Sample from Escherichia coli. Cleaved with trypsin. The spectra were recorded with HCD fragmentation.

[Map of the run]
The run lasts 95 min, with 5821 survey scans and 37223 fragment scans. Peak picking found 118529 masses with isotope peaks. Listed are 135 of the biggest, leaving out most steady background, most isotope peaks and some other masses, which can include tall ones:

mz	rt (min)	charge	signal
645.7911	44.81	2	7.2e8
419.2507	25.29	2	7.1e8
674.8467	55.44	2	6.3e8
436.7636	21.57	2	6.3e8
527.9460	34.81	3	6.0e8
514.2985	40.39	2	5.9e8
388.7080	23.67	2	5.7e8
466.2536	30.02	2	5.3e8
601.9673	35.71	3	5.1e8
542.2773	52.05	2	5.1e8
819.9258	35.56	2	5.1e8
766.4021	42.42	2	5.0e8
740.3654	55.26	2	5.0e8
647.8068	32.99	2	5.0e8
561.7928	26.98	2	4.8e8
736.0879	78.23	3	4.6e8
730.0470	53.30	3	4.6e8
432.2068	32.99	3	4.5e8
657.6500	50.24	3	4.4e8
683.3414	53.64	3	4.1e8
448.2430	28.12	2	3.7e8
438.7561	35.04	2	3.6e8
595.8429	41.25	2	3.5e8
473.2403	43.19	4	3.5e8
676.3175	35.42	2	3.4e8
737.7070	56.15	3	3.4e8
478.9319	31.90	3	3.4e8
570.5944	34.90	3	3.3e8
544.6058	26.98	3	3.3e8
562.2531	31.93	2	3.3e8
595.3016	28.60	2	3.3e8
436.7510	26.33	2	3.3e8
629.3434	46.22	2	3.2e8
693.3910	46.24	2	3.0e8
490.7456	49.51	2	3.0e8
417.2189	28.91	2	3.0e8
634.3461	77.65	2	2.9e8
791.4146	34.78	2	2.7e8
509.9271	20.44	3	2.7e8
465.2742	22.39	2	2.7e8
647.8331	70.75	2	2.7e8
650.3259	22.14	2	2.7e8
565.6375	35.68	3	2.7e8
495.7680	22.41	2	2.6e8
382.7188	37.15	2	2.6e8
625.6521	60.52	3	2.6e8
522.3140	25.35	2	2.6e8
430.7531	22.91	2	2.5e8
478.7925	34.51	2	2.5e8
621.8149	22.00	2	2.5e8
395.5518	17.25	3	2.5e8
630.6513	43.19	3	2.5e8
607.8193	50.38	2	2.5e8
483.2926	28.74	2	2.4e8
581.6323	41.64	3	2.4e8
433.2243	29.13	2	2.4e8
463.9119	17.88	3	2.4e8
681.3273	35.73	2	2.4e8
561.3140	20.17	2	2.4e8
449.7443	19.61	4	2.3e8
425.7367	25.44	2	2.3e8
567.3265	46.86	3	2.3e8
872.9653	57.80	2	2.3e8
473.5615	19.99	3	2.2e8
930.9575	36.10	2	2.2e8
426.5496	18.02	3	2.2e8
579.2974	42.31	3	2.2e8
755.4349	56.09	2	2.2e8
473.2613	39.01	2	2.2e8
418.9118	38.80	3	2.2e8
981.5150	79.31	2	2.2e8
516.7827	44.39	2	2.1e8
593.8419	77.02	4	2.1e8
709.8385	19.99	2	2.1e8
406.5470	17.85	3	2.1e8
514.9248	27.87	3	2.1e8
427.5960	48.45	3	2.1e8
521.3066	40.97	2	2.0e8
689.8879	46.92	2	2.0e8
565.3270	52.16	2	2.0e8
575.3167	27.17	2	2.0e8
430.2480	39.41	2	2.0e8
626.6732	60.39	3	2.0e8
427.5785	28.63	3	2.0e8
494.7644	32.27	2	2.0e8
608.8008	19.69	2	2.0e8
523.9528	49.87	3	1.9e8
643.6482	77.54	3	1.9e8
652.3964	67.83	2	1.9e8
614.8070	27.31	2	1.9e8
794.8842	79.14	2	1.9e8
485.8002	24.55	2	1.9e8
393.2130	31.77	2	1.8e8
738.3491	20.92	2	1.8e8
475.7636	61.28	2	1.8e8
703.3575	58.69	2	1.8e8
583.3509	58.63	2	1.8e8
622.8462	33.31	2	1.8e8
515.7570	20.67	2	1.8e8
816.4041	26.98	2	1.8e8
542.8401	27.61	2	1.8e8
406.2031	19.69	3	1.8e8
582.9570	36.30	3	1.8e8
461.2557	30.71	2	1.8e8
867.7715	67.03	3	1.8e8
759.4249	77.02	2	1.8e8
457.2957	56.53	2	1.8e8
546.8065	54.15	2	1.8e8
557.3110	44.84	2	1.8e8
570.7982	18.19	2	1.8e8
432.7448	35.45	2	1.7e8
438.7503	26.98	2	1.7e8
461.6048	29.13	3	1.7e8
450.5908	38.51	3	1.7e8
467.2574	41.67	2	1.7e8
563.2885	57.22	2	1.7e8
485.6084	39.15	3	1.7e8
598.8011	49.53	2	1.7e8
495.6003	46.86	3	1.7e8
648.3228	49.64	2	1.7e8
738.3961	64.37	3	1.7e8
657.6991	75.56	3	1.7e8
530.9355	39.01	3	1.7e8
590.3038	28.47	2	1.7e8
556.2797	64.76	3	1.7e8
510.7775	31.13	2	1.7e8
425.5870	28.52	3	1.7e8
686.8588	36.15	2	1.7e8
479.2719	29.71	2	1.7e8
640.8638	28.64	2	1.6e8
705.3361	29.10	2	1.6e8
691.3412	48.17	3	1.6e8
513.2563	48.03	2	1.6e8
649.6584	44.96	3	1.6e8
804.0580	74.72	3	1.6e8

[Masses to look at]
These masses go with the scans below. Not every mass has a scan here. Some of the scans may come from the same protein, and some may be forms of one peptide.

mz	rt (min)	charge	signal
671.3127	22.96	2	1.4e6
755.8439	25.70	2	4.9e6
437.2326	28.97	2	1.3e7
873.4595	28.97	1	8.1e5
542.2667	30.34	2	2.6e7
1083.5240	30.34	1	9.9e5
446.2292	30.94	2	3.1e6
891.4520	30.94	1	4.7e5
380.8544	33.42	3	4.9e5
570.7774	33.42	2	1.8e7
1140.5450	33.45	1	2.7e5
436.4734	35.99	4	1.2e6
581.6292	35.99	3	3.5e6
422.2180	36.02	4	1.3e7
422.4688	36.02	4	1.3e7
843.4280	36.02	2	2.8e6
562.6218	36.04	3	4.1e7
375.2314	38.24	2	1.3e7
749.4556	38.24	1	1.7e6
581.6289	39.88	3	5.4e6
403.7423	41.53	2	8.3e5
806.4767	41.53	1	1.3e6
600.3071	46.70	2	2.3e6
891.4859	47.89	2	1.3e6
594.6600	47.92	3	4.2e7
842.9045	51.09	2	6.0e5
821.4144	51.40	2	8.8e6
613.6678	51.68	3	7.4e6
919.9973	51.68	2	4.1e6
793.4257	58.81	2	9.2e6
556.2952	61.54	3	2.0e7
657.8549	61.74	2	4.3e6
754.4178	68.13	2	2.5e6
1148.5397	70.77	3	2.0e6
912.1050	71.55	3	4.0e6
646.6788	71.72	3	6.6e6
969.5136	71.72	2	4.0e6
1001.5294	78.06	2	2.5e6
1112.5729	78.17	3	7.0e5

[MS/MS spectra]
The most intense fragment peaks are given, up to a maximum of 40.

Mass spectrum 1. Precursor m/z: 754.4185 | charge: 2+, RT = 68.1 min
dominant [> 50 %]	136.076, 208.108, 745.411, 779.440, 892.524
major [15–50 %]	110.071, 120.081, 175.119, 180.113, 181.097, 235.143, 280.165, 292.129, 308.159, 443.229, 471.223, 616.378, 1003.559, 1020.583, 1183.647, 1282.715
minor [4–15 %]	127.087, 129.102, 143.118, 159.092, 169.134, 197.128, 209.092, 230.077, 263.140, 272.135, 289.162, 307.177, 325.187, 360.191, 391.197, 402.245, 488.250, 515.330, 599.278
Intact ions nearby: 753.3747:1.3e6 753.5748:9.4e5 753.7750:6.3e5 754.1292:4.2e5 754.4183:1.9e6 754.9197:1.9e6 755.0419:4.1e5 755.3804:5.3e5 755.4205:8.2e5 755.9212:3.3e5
Possible sequences:
1. QPVYQLYTLLNR (0.99)
Source protein: Probable ketoamine kinase YniA (yniA, P58065)
Peak assignments:
imm(Y)	136.076
precursor-H2O^2+	745.411
b2-H2O	208.108
y6	779.440
y7	892.524
y1	175.119
y8	1020.583
internal-YQ	292.129
y10	1282.715
y9	1183.647
y5	616.378
internal-VY-CO	235.143
b4-NH3	471.223
y8-NH3	1003.559
b3-NH3	308.159
y3	402.245
b2-NH3	209.092
y2-NH3	272.135
y4	515.330
y2	289.162
b4	488.250
b3	325.187
internal-PV-CO	169.134
internal-PVY	360.191
internal-PV	197.128
b3-H2O	307.177
internal-VYQ	391.197
b5-NH3	599.278
internal-VY	263.140

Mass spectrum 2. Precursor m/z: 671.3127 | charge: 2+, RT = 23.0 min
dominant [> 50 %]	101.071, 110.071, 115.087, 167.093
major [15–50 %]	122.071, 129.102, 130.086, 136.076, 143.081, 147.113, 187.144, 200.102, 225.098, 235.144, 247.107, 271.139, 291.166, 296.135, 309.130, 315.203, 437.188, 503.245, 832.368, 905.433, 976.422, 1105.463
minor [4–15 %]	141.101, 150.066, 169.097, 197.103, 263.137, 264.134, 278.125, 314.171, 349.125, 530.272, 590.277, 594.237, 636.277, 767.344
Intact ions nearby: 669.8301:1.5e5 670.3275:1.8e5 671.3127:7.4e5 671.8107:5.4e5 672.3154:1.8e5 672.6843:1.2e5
Possible sequences:
1. (cam)-HNGAPAFSPDGSK (0.55)
2. H(cam)NGAPAFSPDGSK (0.15)
Source protein: Tol-Pal system protein TolB (tolB, P0A857), if the peptide is right
Peak assignments, taking the likeliest candidate:
a1	167.093
imm(H)	110.071
y1-H2O	129.102
y1	147.113
y5	503.245
b4	437.188
y9	905.433
y3	291.166
y1-NH3	130.086
b2	309.130
y6	590.277
b3-NH3	349.125

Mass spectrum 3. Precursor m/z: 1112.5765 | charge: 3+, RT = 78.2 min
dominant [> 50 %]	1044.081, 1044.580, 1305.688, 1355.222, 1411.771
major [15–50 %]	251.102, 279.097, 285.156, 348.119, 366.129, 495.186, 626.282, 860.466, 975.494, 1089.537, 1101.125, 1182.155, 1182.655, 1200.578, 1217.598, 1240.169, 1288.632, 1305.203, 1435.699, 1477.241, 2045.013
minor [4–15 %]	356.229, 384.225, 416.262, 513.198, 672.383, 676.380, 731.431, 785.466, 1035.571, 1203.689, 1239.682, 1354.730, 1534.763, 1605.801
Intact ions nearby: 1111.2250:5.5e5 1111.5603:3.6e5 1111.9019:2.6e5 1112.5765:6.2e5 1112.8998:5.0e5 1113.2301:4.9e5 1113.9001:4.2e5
Possible sequences:
1. DYSFLVMDYLPPRPLDAHSAFILGQQIAR isolated at M+2 (0.90)
Source protein: Probable ketoamine kinase YniA (yniA, P58065)
Peak assignments:
y19^2+ M+1	1044.580
y13	1411.771
y19^2+	1044.081
y24^2+ M+1	1355.222
y21^2+ M+1	1182.655
b3-H2O	348.119
a2	251.102
y16-NH3^2+	860.466
b4-H2O	495.186
y23^2+	1305.203
b3	366.129
b2	279.097
b5	626.282
y21^2+	1182.155
y24^2+	1354.730
y22^2+	1239.682
internal-PPRPLD	676.380
y19-NH3^2+	1035.571
y7	785.466
y6	672.383
y11	1203.689
b4	513.198

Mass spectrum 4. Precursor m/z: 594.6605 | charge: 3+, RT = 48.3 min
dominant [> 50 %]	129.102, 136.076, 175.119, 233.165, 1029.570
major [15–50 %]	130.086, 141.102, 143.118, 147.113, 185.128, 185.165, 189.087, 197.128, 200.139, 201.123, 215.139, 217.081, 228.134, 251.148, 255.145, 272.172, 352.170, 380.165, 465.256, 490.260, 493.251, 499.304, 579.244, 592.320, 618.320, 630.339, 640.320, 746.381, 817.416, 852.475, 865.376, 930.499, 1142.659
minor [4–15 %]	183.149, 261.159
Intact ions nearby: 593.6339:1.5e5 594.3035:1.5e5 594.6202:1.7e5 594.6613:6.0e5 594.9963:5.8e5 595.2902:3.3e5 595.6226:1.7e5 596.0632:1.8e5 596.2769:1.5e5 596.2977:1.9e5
Possible sequences:
1. LFGGQHLVIAQQSLDR (0.99)
Source protein: Probable ketoamine kinase YniA (yniA, P58065)
Peak assignments:
y1	175.119
a2	233.165
y9	1029.570
y7	817.416
y4	490.260
y8	930.499
y10	1142.659
y6	746.381
b8	852.475
internal-GGQH	380.165
b6	640.320
y5	618.320
b2	261.159

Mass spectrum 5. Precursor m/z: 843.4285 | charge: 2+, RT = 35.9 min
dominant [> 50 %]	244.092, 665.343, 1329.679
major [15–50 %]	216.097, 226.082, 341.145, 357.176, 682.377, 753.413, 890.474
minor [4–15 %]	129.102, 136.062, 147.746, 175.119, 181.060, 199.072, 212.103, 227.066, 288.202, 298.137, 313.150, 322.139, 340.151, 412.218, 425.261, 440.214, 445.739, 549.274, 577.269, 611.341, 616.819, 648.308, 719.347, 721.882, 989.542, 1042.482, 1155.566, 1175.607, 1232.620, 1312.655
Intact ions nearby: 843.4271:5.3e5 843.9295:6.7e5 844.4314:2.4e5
Possible sequences:
1. NELPGGEVHAAWHLR (0.99)
Source protein: Probable ketoamine kinase YniA (yniA, P58065)
Peak assignments:
y12	1329.679
b2	244.092
y12^2+	665.343
a2	216.097
y7	890.474
b3	357.176
b2-H2O	226.082
y6	753.413
internal-PGGE	341.145
y5	682.377
y8	989.542
y1	175.119
y3	425.261
y11	1232.620
y4	611.341
internal-PGGEV	440.214
internal-PGGEVH	577.269
internal-PGG	212.103
y11^2+	616.819
y12-NH3	1312.655
y13^2+	721.882
b3-NH3	340.151
y2	288.202
y7^2+	445.739
y10	1175.607
b2-NH3	227.066

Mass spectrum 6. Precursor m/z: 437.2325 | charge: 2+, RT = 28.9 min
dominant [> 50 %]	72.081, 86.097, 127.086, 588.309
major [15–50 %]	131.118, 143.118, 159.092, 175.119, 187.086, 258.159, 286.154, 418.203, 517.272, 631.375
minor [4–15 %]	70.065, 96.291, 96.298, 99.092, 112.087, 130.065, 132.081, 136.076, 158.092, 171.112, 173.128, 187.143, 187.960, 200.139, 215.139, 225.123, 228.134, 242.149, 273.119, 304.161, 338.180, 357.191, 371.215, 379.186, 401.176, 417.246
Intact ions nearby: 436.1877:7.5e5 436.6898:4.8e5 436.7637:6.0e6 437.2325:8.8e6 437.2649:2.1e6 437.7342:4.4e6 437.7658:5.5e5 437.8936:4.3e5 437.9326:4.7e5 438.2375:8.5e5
Possible sequences:
1. VWAVGADR (0.98)
Source protein: Probable ketoamine kinase YniA (yniA, P58065)
Peak assignments:
imm(V)	72.081
y6	588.309
y1	175.119
a2	258.159
b2	286.154
y5	517.272
imm(W)	159.092
internal-AV-CO	143.118
y4	418.203
y1-NH3	158.092
b3	357.191
y4-NH3	401.176
y2-NH3	273.119
y7-NH3^2+	379.186
internal-AVG	228.134
imm(R-NH3)	112.087
internal-AV	171.112

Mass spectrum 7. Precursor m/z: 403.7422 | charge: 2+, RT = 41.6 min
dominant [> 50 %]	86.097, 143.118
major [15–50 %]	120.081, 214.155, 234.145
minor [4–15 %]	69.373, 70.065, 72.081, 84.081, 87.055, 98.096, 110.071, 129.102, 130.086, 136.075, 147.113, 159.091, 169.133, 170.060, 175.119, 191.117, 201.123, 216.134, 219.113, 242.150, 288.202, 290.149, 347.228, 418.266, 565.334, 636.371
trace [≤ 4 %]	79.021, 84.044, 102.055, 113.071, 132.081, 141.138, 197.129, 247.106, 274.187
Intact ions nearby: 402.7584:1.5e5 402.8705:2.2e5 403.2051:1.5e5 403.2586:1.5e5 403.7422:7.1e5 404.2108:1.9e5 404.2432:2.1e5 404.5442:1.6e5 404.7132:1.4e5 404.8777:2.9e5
Possible sequences:
1. (cam)-LAFALSK (0.90)
Source protein: Tol-Pal system protein TolB (tolB, P0A857)
Peak assignments:
a1	143.118
imm(L/I)	86.097
imm(F)	120.081
a2	214.155
y2	234.145
internal-AF	219.113
imm(K-NH3)	84.081
y1	147.113
internal-AFA	290.149
y1-H2O	129.102
y5	565.334
y1-NH3	130.086
internal-AF-CO	191.117
y4	418.266
y4-NH3^2+	201.123
y3	347.228
b2	242.150
y2-H2O	216.134
y6	636.371

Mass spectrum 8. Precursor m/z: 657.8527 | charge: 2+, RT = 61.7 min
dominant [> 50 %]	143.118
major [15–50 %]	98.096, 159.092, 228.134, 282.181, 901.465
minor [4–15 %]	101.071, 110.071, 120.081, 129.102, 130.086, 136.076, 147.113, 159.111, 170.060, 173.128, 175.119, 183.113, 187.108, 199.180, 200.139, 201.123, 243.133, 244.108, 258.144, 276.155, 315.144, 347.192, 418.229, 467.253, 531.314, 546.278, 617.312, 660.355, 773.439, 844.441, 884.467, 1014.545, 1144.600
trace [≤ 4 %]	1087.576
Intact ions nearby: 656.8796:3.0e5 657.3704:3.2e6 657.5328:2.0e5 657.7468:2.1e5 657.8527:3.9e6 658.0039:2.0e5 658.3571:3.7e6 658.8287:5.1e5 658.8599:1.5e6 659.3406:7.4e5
Possible sequences:
1. (cam)-IGWQLELAAEK (0.85)
Source protein: Probable ketoamine kinase YniA (yniA, P58065)
Peak assignments:
a1	143.118
imm(W)	159.092
b2	228.134
y4	418.229
y1-H2O	129.102
a2	200.139
y1	147.113
y3	347.192
y7	773.439
y5	531.314
y8-NH3	884.467
y6	660.355
imm(Q)	101.071
y10	1144.600
internal-WQ	315.144
y2-H2O	258.144
internal-GW	244.108
y1-NH3	130.086
y2	276.155
internal-LE	243.133
y9	1087.576

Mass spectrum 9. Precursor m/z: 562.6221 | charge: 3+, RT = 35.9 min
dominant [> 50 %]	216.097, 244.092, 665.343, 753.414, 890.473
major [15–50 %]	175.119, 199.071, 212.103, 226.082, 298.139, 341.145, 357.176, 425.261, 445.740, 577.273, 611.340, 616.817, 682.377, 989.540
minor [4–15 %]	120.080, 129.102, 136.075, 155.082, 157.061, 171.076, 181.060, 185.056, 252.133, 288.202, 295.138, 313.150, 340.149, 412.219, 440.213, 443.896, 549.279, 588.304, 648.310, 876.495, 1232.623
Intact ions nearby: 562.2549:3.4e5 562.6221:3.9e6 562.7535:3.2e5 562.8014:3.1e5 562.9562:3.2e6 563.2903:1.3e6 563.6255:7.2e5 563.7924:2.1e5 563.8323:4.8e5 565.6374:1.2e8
Same neutral mass as scan 5, at another charge and at about the same time. The peaks in common include scan 5's y5, y6, y7, y7^2+, y8, y11, y11^2+ and y12^2+.
Possible sequences:
1. NELPGGEVHAAWHLR (0.99)
Source protein: Probable ketoamine kinase YniA (yniA, P58065)
Peak assignments:
b2	244.092
a2	216.097
y7	890.473
y12^2+	665.343
y6	753.414
internal-PGGE	341.145
b2-H2O	226.082
y5	682.377
y1	175.119
b3	357.176
y7^2+	445.740
y3	425.261
y11^2+	616.817
internal-PGG	212.103
y8	989.540
y4	611.340
internal-PGGEVH	577.273
internal-PG	155.082
internal-PGGEV	440.213
y11	1232.623
y2	288.202
b3-NH3	340.149
y12^3+	443.896
y10^2+	588.304

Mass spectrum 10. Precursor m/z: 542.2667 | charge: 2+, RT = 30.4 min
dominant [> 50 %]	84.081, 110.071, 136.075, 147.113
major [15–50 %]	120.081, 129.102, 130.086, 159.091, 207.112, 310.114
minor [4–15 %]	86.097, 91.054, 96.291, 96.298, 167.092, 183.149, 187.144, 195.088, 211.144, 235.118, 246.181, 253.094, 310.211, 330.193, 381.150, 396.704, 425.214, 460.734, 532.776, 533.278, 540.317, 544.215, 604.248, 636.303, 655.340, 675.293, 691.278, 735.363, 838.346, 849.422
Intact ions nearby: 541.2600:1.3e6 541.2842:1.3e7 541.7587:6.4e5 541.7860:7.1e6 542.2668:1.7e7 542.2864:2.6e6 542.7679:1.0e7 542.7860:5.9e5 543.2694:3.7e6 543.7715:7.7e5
Possible sequences:
1. YAGHDFFVK (0.99)
Source protein: Probable ketoamine kinase YniA (yniA, P58065)
Peak assignments:
imm(Y)	136.075
imm(H)	110.071
y1	147.113
imm(K-NH3)	84.081
y1-H2O	129.102
y1-NH3	130.086
a2	207.112
imm(F)	120.081
internal-GHD	310.114
y6^2+	396.704
y2	246.181
internal-HD	253.094
internal-AGHD	381.150
y5	655.340
y7^2+	425.214
y8^2+	460.734
internal-GH	195.088
y4	540.317
b6	691.278
y7	849.422
internal-GH-CO	167.092
b5	544.215
b7	838.346

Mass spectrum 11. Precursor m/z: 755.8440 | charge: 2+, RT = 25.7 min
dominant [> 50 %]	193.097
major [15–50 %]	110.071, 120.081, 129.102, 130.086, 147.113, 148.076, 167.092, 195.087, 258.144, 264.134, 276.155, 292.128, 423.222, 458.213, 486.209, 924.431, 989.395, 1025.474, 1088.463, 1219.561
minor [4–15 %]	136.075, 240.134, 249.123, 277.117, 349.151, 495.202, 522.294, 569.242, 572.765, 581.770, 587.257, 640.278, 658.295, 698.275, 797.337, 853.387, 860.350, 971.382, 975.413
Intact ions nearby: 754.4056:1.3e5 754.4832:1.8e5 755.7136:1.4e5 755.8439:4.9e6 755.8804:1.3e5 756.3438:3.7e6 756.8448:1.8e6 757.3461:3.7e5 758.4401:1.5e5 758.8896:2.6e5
Possible sequences:
1. (cam)-YAGHTASDEVFEK (0.75)
Source protein: Tol-Pal system protein TolB (tolB, P0A857), if the peptide is right
Peak assignments:
a1	193.097
imm(F)	120.081
a2	264.134
imm(H)	110.071
y1	147.113
y1-H2O	129.102
y3	423.222
b9	989.395
y2-H2O	258.144
y1-NH3	130.086
y9	1025.474
internal-GH-CO	167.092
y2	276.155
b10	1088.463
internal-GH	195.087
b2	292.128
b4	486.209
y8	924.431
a4	458.213
y11	1219.561
b5	587.257
y4	522.294
b8	860.350
imm(Y)	136.075
y7	853.387
internal-FE	277.117
b3	349.151
y10-H2O^2+	572.765
b6	658.295
b5-H2O	569.242
y10^2+	581.770
b9^2+	495.202
internal-FE-CO	249.123
b6-H2O	640.278
b9-H2O	971.382

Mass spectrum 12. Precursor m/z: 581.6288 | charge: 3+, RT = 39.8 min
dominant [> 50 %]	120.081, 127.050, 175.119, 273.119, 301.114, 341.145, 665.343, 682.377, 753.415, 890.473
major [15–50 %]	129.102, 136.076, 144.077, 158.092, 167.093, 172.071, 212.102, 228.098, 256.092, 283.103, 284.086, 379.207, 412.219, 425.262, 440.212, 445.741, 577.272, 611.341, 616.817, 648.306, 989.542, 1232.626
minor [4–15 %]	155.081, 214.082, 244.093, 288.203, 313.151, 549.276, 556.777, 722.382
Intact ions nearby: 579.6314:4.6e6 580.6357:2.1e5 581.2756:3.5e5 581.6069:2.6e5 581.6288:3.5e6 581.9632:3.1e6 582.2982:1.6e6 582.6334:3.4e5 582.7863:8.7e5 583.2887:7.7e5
Compared with scan 9, this peptide measures about 57.02 Da heavier. The peaks in common include that scan's y5, y6, y7, y7^2+, y8, y11, y11^2+ and y12^2+. Moved by the same mass: scan 9's b2 to 301.114.
Possible sequences:
1. (cam)-NELPGGEVHAAWHLR (0.85)
Source protein: Probable ketoamine kinase YniA (yniA, P58065)
Peak assignments:
y12^2+	665.343
b2	301.114
a2	273.119
y6	753.415
y7	890.473
internal-PGGE	341.145
y1	175.119
y5	682.377
b1	172.071
a1	144.077
y1-NH3	158.092
y11^2+	616.817
b2-NH3	284.086
b2-H2O	283.103
y4	611.341
y7^2+	445.741
y8	989.542
internal-PGG	212.102
internal-PGGEV	440.212
y11	1232.626
y3	425.262
internal-PGGEVH	577.272
internal-VHAA	379.207
internal-PG	155.081
y2	288.203
internal-GGE	244.093

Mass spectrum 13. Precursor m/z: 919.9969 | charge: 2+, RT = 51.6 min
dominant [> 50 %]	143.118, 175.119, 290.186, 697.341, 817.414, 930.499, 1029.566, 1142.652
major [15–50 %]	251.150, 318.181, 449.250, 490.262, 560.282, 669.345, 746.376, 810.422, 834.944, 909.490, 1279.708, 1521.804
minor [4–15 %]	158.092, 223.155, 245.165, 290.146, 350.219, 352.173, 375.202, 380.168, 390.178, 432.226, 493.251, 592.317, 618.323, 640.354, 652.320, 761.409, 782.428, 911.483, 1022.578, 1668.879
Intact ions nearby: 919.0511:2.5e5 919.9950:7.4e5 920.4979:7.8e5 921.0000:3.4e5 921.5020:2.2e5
Against scan 4, this peptide measures about 57.02 Da heavier. The peaks in common include scan 4's y1, y4, y5, y6, y7, y8, y9 and y10. Moved by the same mass: that scan's b2 to 318.181, b6 to 697.341, b8 to 909.490.
Possible sequences:
1. (cam)-LFGGQHLVIAQQSLDR (0.90)
Source protein: Probable ketoamine kinase YniA (yniA, P58065)
Peak assignments:
a1	143.118
y9	1029.566
y8	930.499
a2	290.186
y7	817.414
y10	1142.652
y1	175.119
b6	697.341
y11	1279.708
b7	810.422
y14	1521.804
b2	318.181
b8	909.490
b5	560.282
a6	669.345
y4	490.262
y15^2+	834.944
y6	746.376
internal-HL	251.150
b9	1022.578
b3	375.202
precursor-NH3^2+	911.483
internal-HL-CO	223.155
y5	618.323
a7	782.428
b4	432.226
y11^2+	640.354
internal-GGQH	380.168
y1-NH3	158.092
y15	1668.879
internal-FGGQ	390.178
internal-HLV	350.219
y14^2+	761.409
y2	290.146

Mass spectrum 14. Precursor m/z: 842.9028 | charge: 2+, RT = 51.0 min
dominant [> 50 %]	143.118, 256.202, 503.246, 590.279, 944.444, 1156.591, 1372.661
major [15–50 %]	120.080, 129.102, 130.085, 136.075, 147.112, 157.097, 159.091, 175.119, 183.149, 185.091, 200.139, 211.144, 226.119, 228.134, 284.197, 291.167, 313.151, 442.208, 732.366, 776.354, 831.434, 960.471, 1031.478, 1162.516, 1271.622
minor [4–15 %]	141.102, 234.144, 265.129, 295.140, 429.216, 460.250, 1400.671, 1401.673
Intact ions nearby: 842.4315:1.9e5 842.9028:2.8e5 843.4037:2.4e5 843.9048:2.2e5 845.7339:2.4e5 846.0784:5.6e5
Possible sequences:
1. SPQPLMSPAWSPDGSK (0.99)
Source protein: Tol-Pal system protein TolB (tolB, P0A857)
Peak assignments:
y5	503.246
y9	944.444
y13	1372.661
y6	590.279
internal-PQ	226.119
y10	1031.478
internal-PL	211.144
a2	157.097
y1-H2O	129.102
internal-PL-CO	183.149
b2	185.091
y3	291.167
y11	1162.516
y7	776.354
b3	313.151
y1	147.112
y1-NH3	130.085
imm(W)	159.091
internal-SPAW	442.208
internal-PLMS	429.216
b3-H2O	295.140
y2	234.144

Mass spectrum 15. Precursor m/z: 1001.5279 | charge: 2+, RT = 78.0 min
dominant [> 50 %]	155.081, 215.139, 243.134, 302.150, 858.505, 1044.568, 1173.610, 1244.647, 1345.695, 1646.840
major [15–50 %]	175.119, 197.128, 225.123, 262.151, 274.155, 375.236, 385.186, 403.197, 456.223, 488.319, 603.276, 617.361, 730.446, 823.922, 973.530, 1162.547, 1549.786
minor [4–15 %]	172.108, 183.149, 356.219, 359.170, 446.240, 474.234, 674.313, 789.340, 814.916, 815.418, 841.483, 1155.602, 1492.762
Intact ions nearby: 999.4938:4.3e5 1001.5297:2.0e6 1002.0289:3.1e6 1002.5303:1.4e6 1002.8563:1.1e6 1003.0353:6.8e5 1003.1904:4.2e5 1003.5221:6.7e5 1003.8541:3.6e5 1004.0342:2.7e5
Possible sequences:
1. ELLPGFTAEADQLELLSR (0.99)
Source protein: Probable ketoamine kinase YniA (yniA, P58065)
Peak assignments:
a2	215.139
b2	243.134
internal-PG	155.081
y9	1044.568
y15	1646.840
y12	1345.695
y11	1244.647
y7	858.505
y10	1173.610
internal-PGF	302.150
y8	973.530
y4	488.319
y15^2+	823.922
y2	262.151
y14	1549.786
y1	175.119
y5	617.361
internal-PGFT	403.197
y6	730.446
y3	375.236
b2-H2O	225.123
internal-PGFTAE	603.276
internal-PGFTA	474.234
y13	1492.762
y7-NH3	841.483
y15-H2O^2+ M+1	815.418
y15-H2O^2+	814.916
b3	356.219
y10-H2O	1155.602

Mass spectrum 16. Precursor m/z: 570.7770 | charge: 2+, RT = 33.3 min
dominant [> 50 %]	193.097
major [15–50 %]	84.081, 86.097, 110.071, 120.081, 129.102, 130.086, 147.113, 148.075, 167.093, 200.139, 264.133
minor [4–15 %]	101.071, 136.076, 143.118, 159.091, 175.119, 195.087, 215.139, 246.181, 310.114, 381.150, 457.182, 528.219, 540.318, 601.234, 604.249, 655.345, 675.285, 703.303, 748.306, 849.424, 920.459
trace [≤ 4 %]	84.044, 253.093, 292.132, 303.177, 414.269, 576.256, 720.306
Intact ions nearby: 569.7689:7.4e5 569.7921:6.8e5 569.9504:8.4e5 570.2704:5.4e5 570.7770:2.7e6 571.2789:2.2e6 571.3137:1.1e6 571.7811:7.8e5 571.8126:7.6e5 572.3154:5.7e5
Relative to scan 10, the neutral mass is about 57.02 Da heavier. The peaks in common include that scan's y1, y2, y4, y5 and y7. Shifted by that mass: that scan's b5 to 601.234, b6 to 748.306.
Possible sequences:
1. (cam)-YAGHDFFVK (0.90)
Source protein: Probable ketoamine kinase YniA (yniA, P58065)
Peak assignments:
a1	193.097
imm(F)	120.081
imm(K-NH3)	84.081
a2	264.133
internal-GH-CO	167.093
y1	147.113
y1-H2O	129.102
y1-NH3	130.086
imm(H)	110.071
imm(Y)	136.076
internal-GHD	310.114
internal-GHDF	457.182
y7	849.424
b5	601.234
y2	246.181
b6	748.306
internal-GH	195.087
y4	540.318
y8	920.459
internal-AGHD	381.150
y5	655.345
b2	292.132
internal-HD	253.093
a6	720.306

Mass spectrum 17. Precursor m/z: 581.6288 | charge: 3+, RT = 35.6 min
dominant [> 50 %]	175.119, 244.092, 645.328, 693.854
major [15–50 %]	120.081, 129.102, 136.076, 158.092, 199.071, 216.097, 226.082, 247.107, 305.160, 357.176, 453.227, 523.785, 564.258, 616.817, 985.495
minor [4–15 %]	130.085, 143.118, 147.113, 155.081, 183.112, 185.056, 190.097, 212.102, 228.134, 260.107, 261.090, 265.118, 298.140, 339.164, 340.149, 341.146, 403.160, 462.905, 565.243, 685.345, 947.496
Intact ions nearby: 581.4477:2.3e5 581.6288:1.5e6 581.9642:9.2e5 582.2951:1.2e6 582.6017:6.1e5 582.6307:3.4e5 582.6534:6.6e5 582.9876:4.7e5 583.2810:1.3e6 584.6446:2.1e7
Possible sequences:
1. NELPGGEVH(cam)AAWHLR (0.40)
2. NELPGGEVHAAWH(cam)LR (0.30)
Source protein: Probable ketoamine kinase YniA (yniA, P58065), if the peptide is right
Peak assignments, taking the likeliest candidate:
y12^2+	693.854
y1	175.119
b2	244.092
y11^2+	645.328
a2	216.097
y1-NH3	158.092
b2-H2O	226.082
y10^2+	616.817
b3	357.176
y8^2+	523.785
y7	947.496
y12-NH3^2+	685.345
internal-PGGE	341.146
y12^3+	462.905
internal-PGG	212.102
b3-H2O	339.164
internal-PG	155.081
b3-NH3	340.149

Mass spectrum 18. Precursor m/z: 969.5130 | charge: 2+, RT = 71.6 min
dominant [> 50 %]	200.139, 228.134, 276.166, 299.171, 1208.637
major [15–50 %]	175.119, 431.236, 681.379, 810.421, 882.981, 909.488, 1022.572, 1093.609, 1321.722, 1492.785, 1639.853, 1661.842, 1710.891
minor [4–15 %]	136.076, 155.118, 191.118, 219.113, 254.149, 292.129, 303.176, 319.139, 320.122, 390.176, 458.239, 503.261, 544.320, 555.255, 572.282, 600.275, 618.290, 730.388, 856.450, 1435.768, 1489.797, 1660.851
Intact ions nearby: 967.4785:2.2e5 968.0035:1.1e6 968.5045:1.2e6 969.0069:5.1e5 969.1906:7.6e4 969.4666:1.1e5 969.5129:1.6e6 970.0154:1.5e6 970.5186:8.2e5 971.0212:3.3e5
Possible sequences:
1. (cam)-GIAFGNIDAIVEHIQQR (0.65)
Source protein: Probable ketoamine kinase YniA (yniA, P58065), if the peptide is right
Peak assignments:
a2	200.139
b2	228.134
y10	1208.637
b3	299.171
y7	909.488
y9	1093.609
y5	681.379
y13	1492.785
y6	810.421
y1	175.119
y8	1022.572
y11	1321.722
y14	1639.853
y3	431.236
y15	1710.891
y4	544.320
b6-NH3	600.275
y12	1435.768
internal-FGN	319.139
internal-AF	219.113
internal-AFGN	390.176
b7	730.388
internal-AF-CO	191.118
b5	503.261
y2	303.176

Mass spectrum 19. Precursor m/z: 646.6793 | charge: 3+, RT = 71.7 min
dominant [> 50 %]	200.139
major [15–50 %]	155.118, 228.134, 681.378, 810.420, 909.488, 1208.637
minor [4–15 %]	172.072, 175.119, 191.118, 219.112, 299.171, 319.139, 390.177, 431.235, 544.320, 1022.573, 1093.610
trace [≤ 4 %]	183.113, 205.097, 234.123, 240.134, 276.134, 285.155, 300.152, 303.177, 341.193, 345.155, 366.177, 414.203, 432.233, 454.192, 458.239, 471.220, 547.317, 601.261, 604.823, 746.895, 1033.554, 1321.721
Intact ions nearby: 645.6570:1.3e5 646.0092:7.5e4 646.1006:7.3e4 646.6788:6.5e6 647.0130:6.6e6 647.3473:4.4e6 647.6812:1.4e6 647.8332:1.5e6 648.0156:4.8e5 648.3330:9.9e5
Possible sequences:
1. (cam)-GIAFGNIDAIVEHIQQR (0.70)
Source protein: Probable ketoamine kinase YniA (yniA, P58065), if the peptide is right
Peak assignments:
a2	200.139
y7	909.488
b2	228.134
y10	1208.637
y6	810.420
y5	681.378
y8	1022.573
y9	1093.610
internal-AF-CO	191.118
y3	431.235
b3	299.171
internal-FGN	319.139
y4	544.320
internal-AF	219.112
internal-GN	172.072
y1	175.119
internal-AFGN	390.177
y11	1321.721
y2	303.177
internal-FG	205.097
y13^2+	746.895
y10^2+	604.823
internal-VEH	366.177
internal-AFG	276.134
internal-GNI	285.155
y5^2+	341.193

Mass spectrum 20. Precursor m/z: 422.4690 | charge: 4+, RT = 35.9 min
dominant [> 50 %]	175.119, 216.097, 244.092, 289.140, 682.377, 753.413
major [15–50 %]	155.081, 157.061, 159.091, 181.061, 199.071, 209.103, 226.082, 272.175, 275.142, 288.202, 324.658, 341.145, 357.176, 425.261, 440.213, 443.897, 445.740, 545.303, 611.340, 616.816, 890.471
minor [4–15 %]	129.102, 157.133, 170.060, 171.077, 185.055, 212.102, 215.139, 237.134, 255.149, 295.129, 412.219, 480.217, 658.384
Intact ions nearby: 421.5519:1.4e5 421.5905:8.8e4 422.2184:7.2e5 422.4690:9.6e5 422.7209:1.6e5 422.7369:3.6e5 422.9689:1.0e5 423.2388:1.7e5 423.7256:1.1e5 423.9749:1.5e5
Possible sequences:
1. NELPGGEVHAAWHLR isolated at M+1 (0.99)
Source protein: Probable ketoamine kinase YniA (yniA, P58065)
Peak assignments:
y6	753.413
b2	244.092
y5	682.377
a2	216.097
y1	175.119
y4	611.340
internal-PGGE	341.145
y7^2+	445.740
y11^2+	616.816
y3	425.261
y7	890.471
y12^3+	443.897
b2-H2O	226.082
imm(W)	159.091
y2	288.202
internal-PGGEV	440.213
b3	357.176
internal-HA	209.103
internal-PG	155.081
internal-VH	237.134
internal-PGG	212.102

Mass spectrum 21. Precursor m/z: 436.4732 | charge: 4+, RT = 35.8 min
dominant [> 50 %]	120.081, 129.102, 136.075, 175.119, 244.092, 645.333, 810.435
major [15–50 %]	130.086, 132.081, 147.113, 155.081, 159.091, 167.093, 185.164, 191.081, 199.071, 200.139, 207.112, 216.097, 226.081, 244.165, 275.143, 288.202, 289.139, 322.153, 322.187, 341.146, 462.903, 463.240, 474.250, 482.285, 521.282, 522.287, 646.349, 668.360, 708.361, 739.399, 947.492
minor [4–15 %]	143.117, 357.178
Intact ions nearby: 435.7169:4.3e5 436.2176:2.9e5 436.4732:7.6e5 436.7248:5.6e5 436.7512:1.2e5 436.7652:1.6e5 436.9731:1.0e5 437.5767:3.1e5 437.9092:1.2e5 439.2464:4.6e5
Relative to scan 9, this peptide measures about 57.02 Da heavier. Shared peaks include that scan's b2, b3, y1 and y2. Shifted by that mass: that scan's y3 to 482.285, y4 to 668.360, y5 to 739.399, y6 to 810.435, y7 to 947.492.
Possible sequences:
1. NELPGGEVHAAWH(cam)LR (0.90)
Source protein: Probable ketoamine kinase YniA (yniA, P58065)
Peak assignments:
y1	175.119
y11^2+	645.333
b2	244.092
y6	810.435
a2	216.097
y5	739.399
y7^2+	474.250
y4	668.360
internal-PGGE	341.146
imm(W)	159.091
y7	947.492
y3	482.285
b2-H2O	226.081
y12^3+	462.903
y2	288.202
internal-PG	155.081
b3	357.178

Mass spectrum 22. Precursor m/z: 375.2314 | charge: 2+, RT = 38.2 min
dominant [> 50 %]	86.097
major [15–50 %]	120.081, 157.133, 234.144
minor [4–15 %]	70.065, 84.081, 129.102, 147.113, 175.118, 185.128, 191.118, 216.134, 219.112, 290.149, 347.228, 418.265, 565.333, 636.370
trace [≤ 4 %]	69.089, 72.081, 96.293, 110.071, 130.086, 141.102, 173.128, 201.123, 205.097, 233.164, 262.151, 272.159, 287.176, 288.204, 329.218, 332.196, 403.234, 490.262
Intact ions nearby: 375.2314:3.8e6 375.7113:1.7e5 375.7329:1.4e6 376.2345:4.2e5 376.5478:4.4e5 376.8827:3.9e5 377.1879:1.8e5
Compared with scan 7, this peptide measures about 57.02 Da lighter. The peaks in common include scan 7's y1, y2, y3, y4, y5 and y6. Shifted by that mass: that scan's b2 to 185.128.
Possible sequences:
1. LAFALSK (0.99)
Source protein: Tol-Pal system protein TolB (tolB, P0A857)
Peak assignments:
imm(L/I)	86.097
a2	157.133
y2	234.144
imm(F)	120.081
internal-AF	219.112
internal-AFA	290.149
b2	185.128
y5	565.333
y3	347.228
y4	418.265
y1-H2O	129.102
y1	147.113
internal-AF-CO	191.118
y6	636.370
y2-H2O	216.134
imm(K-NH3)	84.081
b3	332.196
y1-NH3	130.086
y4-NH3^2+	201.123
internal-ALS	272.159
b4	403.234
y3-H2O	329.218

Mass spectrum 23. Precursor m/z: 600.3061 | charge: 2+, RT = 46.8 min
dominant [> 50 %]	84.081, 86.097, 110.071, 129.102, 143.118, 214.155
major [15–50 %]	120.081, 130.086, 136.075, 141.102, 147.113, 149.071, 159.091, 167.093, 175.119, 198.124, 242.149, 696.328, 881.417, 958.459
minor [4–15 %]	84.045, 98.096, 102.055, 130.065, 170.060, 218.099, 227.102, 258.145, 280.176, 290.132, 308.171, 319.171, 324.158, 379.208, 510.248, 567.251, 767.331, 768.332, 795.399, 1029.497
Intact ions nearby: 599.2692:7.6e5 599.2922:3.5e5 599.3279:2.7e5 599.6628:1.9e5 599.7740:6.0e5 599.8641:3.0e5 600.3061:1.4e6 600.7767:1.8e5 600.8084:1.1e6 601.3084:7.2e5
Possible sequences:
1. (cam)-LAYVTFESGR (0.85)
Source protein: Tol-Pal system protein TolB (tolB, P0A857)
Peak assignments:
a1	143.118
a2	214.155
imm(L/I)	86.097
y1	175.119
b2	242.149
y8	958.459
imm(F)	120.081
imm(Y)	136.075
y6	696.328
y7	795.399
imm(E-H2O)	84.045
imm(E)	102.055
y3	319.171
y9	1029.497

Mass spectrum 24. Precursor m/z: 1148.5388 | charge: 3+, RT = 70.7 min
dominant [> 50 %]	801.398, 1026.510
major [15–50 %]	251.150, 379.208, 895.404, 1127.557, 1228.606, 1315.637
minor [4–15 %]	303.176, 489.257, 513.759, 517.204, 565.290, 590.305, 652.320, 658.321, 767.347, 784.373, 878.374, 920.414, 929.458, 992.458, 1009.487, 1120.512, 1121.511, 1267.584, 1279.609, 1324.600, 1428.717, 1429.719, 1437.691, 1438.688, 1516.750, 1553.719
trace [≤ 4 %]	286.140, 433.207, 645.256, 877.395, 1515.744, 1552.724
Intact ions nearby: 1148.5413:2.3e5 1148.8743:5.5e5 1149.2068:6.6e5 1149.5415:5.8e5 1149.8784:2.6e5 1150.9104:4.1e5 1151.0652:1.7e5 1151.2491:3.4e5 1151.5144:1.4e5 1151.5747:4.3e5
Possible sequences:
1. LHQWSDQPQFGLDFDNSLSTTPQPNTWQR (0.99)
Source protein: Probable ketoamine kinase YniA (yniA, P58065)
Peak assignments:
y8	1026.510
y6	801.398
b7	895.404
y11	1315.637
b3	379.208
y9	1127.557
b2	251.150
y10	1228.606
b6	767.347
y6-NH3	784.373
y8-NH3	1009.487
b9 M+1	1121.511
b9	1120.512
b10	1267.584
y11^2+	658.321
y3	489.257
y12 M+1	1429.719
y12	1428.717
y2	303.176
b4	565.290
b12 M+1	1438.688
y8^2+	513.759
y4	590.305
b7-NH3	878.374
b12	1437.691
y7	929.458
b13 M+1	1553.719
b11	1324.600
b5	652.320
internal-QWSD	517.204
b8	992.458
y13 M+1	1516.750
b7-H2O	877.395
b13	1552.724
y13	1515.744
internal-FGLD	433.207
internal-GLD	286.140

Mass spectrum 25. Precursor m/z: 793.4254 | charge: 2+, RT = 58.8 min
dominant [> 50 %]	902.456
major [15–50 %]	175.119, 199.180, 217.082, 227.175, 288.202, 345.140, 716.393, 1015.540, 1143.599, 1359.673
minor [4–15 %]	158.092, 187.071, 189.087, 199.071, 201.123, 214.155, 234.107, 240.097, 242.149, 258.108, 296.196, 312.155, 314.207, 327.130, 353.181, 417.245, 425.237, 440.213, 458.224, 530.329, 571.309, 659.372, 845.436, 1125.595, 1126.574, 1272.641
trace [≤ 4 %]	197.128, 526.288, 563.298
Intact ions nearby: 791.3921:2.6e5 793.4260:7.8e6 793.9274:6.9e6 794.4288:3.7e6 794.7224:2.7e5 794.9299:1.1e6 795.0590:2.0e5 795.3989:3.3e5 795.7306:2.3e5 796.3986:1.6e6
Possible sequences:
1. LLSEQLGEGEIELR (0.99)
Source protein: Probable ketoamine kinase YniA (yniA, P58065)
Peak assignments:
y8	902.456
y9	1015.540
a2	199.180
y6	716.393
y12	1359.673
y2	288.202
b2	227.175
internal-SEQ	345.140
internal-SE	217.082
y1	175.119
y10	1143.599
y4	530.329
y7	845.436
internal-LSEQ	458.224
y10-NH3	1126.574
internal-SE-CO	189.087
b3	314.207
y3	417.245
internal-EQ	258.108
y11	1272.641
internal-SEQ-H2O	327.130
b3-H2O	296.196
internal-EQ-H2O	240.097
b5	571.309
internal-GE	187.071
internal-QL	242.149
b4-H2O	425.237
internal-LS	201.123
internal-QL-CO	214.155
internal-SE-H2O	199.071
y10-H2O	1125.595
y5	659.372
y1-NH3	158.092
y10-H2O^2+	563.298

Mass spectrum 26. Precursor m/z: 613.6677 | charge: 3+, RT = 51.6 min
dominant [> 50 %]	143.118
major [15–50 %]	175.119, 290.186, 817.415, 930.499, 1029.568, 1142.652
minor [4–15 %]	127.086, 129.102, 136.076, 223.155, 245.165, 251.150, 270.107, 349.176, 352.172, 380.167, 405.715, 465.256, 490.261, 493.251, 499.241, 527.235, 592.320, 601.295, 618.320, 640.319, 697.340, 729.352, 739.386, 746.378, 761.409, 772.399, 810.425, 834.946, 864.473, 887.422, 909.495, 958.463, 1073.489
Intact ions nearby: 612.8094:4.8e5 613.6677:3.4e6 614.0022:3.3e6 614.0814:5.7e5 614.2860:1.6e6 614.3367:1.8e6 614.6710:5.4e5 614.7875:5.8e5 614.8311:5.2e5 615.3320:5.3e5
Same neutral mass as scan 13, at another charge and at about the same time. Recurring here: scan 13's y5, y6, y7, y8, y9, y10, y14^2+ and y15^2+.
Possible sequences:
1. (cam)-LFGGQHLVIAQQSLDR (0.80)
Source protein: Probable ketoamine kinase YniA (yniA, P58065), if the peptide is right
Peak assignments:
a1	143.118
y8	930.499
y9	1029.568
y1	175.119
a2	290.186
y7	817.415
y10	1142.652
y4	490.261
internal-GGQH	380.167
y6	746.378
y5	618.320
b6^2+	349.176
b6	697.340
internal-HL	251.150
y15^2+	834.946
b7^2+	405.715
y5-NH3	601.295
internal-HL-CO	223.155
y6-NH3	729.352
b8	909.495
y14^2+	761.409
b7	810.425

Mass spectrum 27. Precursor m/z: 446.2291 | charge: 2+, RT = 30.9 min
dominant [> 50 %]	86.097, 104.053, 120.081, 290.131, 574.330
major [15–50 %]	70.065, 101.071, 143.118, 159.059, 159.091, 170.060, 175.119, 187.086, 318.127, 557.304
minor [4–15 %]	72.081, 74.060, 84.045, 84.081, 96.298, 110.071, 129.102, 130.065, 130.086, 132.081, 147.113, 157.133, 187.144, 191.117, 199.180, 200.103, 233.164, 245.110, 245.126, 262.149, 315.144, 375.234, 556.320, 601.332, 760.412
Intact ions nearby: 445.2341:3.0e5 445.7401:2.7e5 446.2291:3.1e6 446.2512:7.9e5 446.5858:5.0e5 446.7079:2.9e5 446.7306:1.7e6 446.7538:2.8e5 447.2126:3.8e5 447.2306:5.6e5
Possible sequences:
1. MWQAISR (0.99)
Source protein: Probable ketoamine kinase YniA (yniA, P58065)
Peak assignments:
imm(L/I)	86.097
a2	290.131
y5	574.330
imm(M)	104.053
imm(W)	159.091
y1	175.119
imm(Q)	101.071
y5-NH3	557.304
b2	318.127
imm(Q-NH3)	84.045
y6	760.412
y3	375.234
y5-H2O	556.320
y2	262.149
y2-NH3	245.126
internal-QA	200.103
internal-WQ	315.144

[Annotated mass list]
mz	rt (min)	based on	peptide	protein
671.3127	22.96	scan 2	(cam)-HNGAPAFSPDGSK (uncertain)	tolB, if the peptide is right
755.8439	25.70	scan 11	(cam)-YAGHTASDEVFEK (uncertain)	tolB, if the peptide is right
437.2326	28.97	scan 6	VWAVGADR	yniA
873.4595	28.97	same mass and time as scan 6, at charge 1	VWAVGADR	yniA
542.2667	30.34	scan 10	YAGHDFFVK	yniA
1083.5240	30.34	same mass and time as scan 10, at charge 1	YAGHDFFVK	yniA
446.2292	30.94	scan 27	MWQAISR	yniA
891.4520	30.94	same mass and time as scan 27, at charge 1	MWQAISR	yniA
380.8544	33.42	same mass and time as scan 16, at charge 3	(cam)-YAGHDFFVK	yniA
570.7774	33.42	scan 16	(cam)-YAGHDFFVK	yniA
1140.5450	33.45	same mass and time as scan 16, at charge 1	(cam)-YAGHDFFVK	yniA
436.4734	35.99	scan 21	NELPGGEVHAAWH(cam)LR	yniA
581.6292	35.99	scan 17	NELPGGEVH(cam)AAWHLR (only a guess)	yniA, if the peptide is right
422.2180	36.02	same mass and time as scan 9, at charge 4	NELPGGEVHAAWHLR	yniA
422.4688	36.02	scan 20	NELPGGEVHAAWHLR isolated at M+1	yniA
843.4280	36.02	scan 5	NELPGGEVHAAWHLR	yniA
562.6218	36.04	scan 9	NELPGGEVHAAWHLR	yniA
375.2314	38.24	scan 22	LAFALSK	tolB
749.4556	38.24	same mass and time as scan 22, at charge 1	LAFALSK	tolB
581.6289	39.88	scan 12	(cam)-NELPGGEVHAAWHLR	yniA
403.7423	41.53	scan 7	(cam)-LAFALSK	tolB
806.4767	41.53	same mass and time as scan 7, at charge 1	(cam)-LAFALSK	tolB
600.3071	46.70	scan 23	(cam)-LAYVTFESGR	tolB
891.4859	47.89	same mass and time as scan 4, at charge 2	LFGGQHLVIAQQSLDR	yniA
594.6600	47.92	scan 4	LFGGQHLVIAQQSLDR	yniA
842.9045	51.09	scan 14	SPQPLMSPAWSPDGSK	tolB
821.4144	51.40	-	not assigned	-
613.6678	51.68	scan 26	(cam)-LFGGQHLVIAQQSLDR (uncertain)	yniA, if the peptide is right
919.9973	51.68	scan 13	(cam)-LFGGQHLVIAQQSLDR	yniA
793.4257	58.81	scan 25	LLSEQLGEGEIELR	yniA
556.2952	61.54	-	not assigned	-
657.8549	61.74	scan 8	(cam)-IGWQLELAAEK	yniA
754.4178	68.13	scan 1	QPVYQLYTLLNR	yniA
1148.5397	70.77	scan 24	LHQWSDQPQFGLDFDNSLSTTPQPNTWQR	yniA
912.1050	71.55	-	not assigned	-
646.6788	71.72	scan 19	(cam)-GIAFGNIDAIVEHIQQR (uncertain)	yniA, if the peptide is right
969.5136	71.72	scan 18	(cam)-GIAFGNIDAIVEHIQQR (uncertain)	yniA, if the peptide is right
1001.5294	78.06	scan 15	ELLPGFTAEADQLELLSR	yniA
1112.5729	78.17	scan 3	DYSFLVMDYLPPRPLDAHSAFILGQQIAR isolated at M+2	yniA

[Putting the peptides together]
- Scans 1, 3, 4, 5, 6, 8, 9, 10, 12, 13, 15, 16, 20, 21, 24, 25 and 27: 11 peptides of Probable ketoamine kinase YniA (yniA, P58065). These scans cover residues 1-45, 50-67, 76-141, 152-162, 253-264 and 267-282 of its 286 residues. Scans 17, 18, 19 and 26 may belong here too.
- Scans 7, 14, 22 and 23: 3 peptides of Tol-Pal system protein TolB (tolB, P0A857). These scans cover residues 198-223 and 258-264 of its 430 residues. Scans 2 and 11 may belong here too.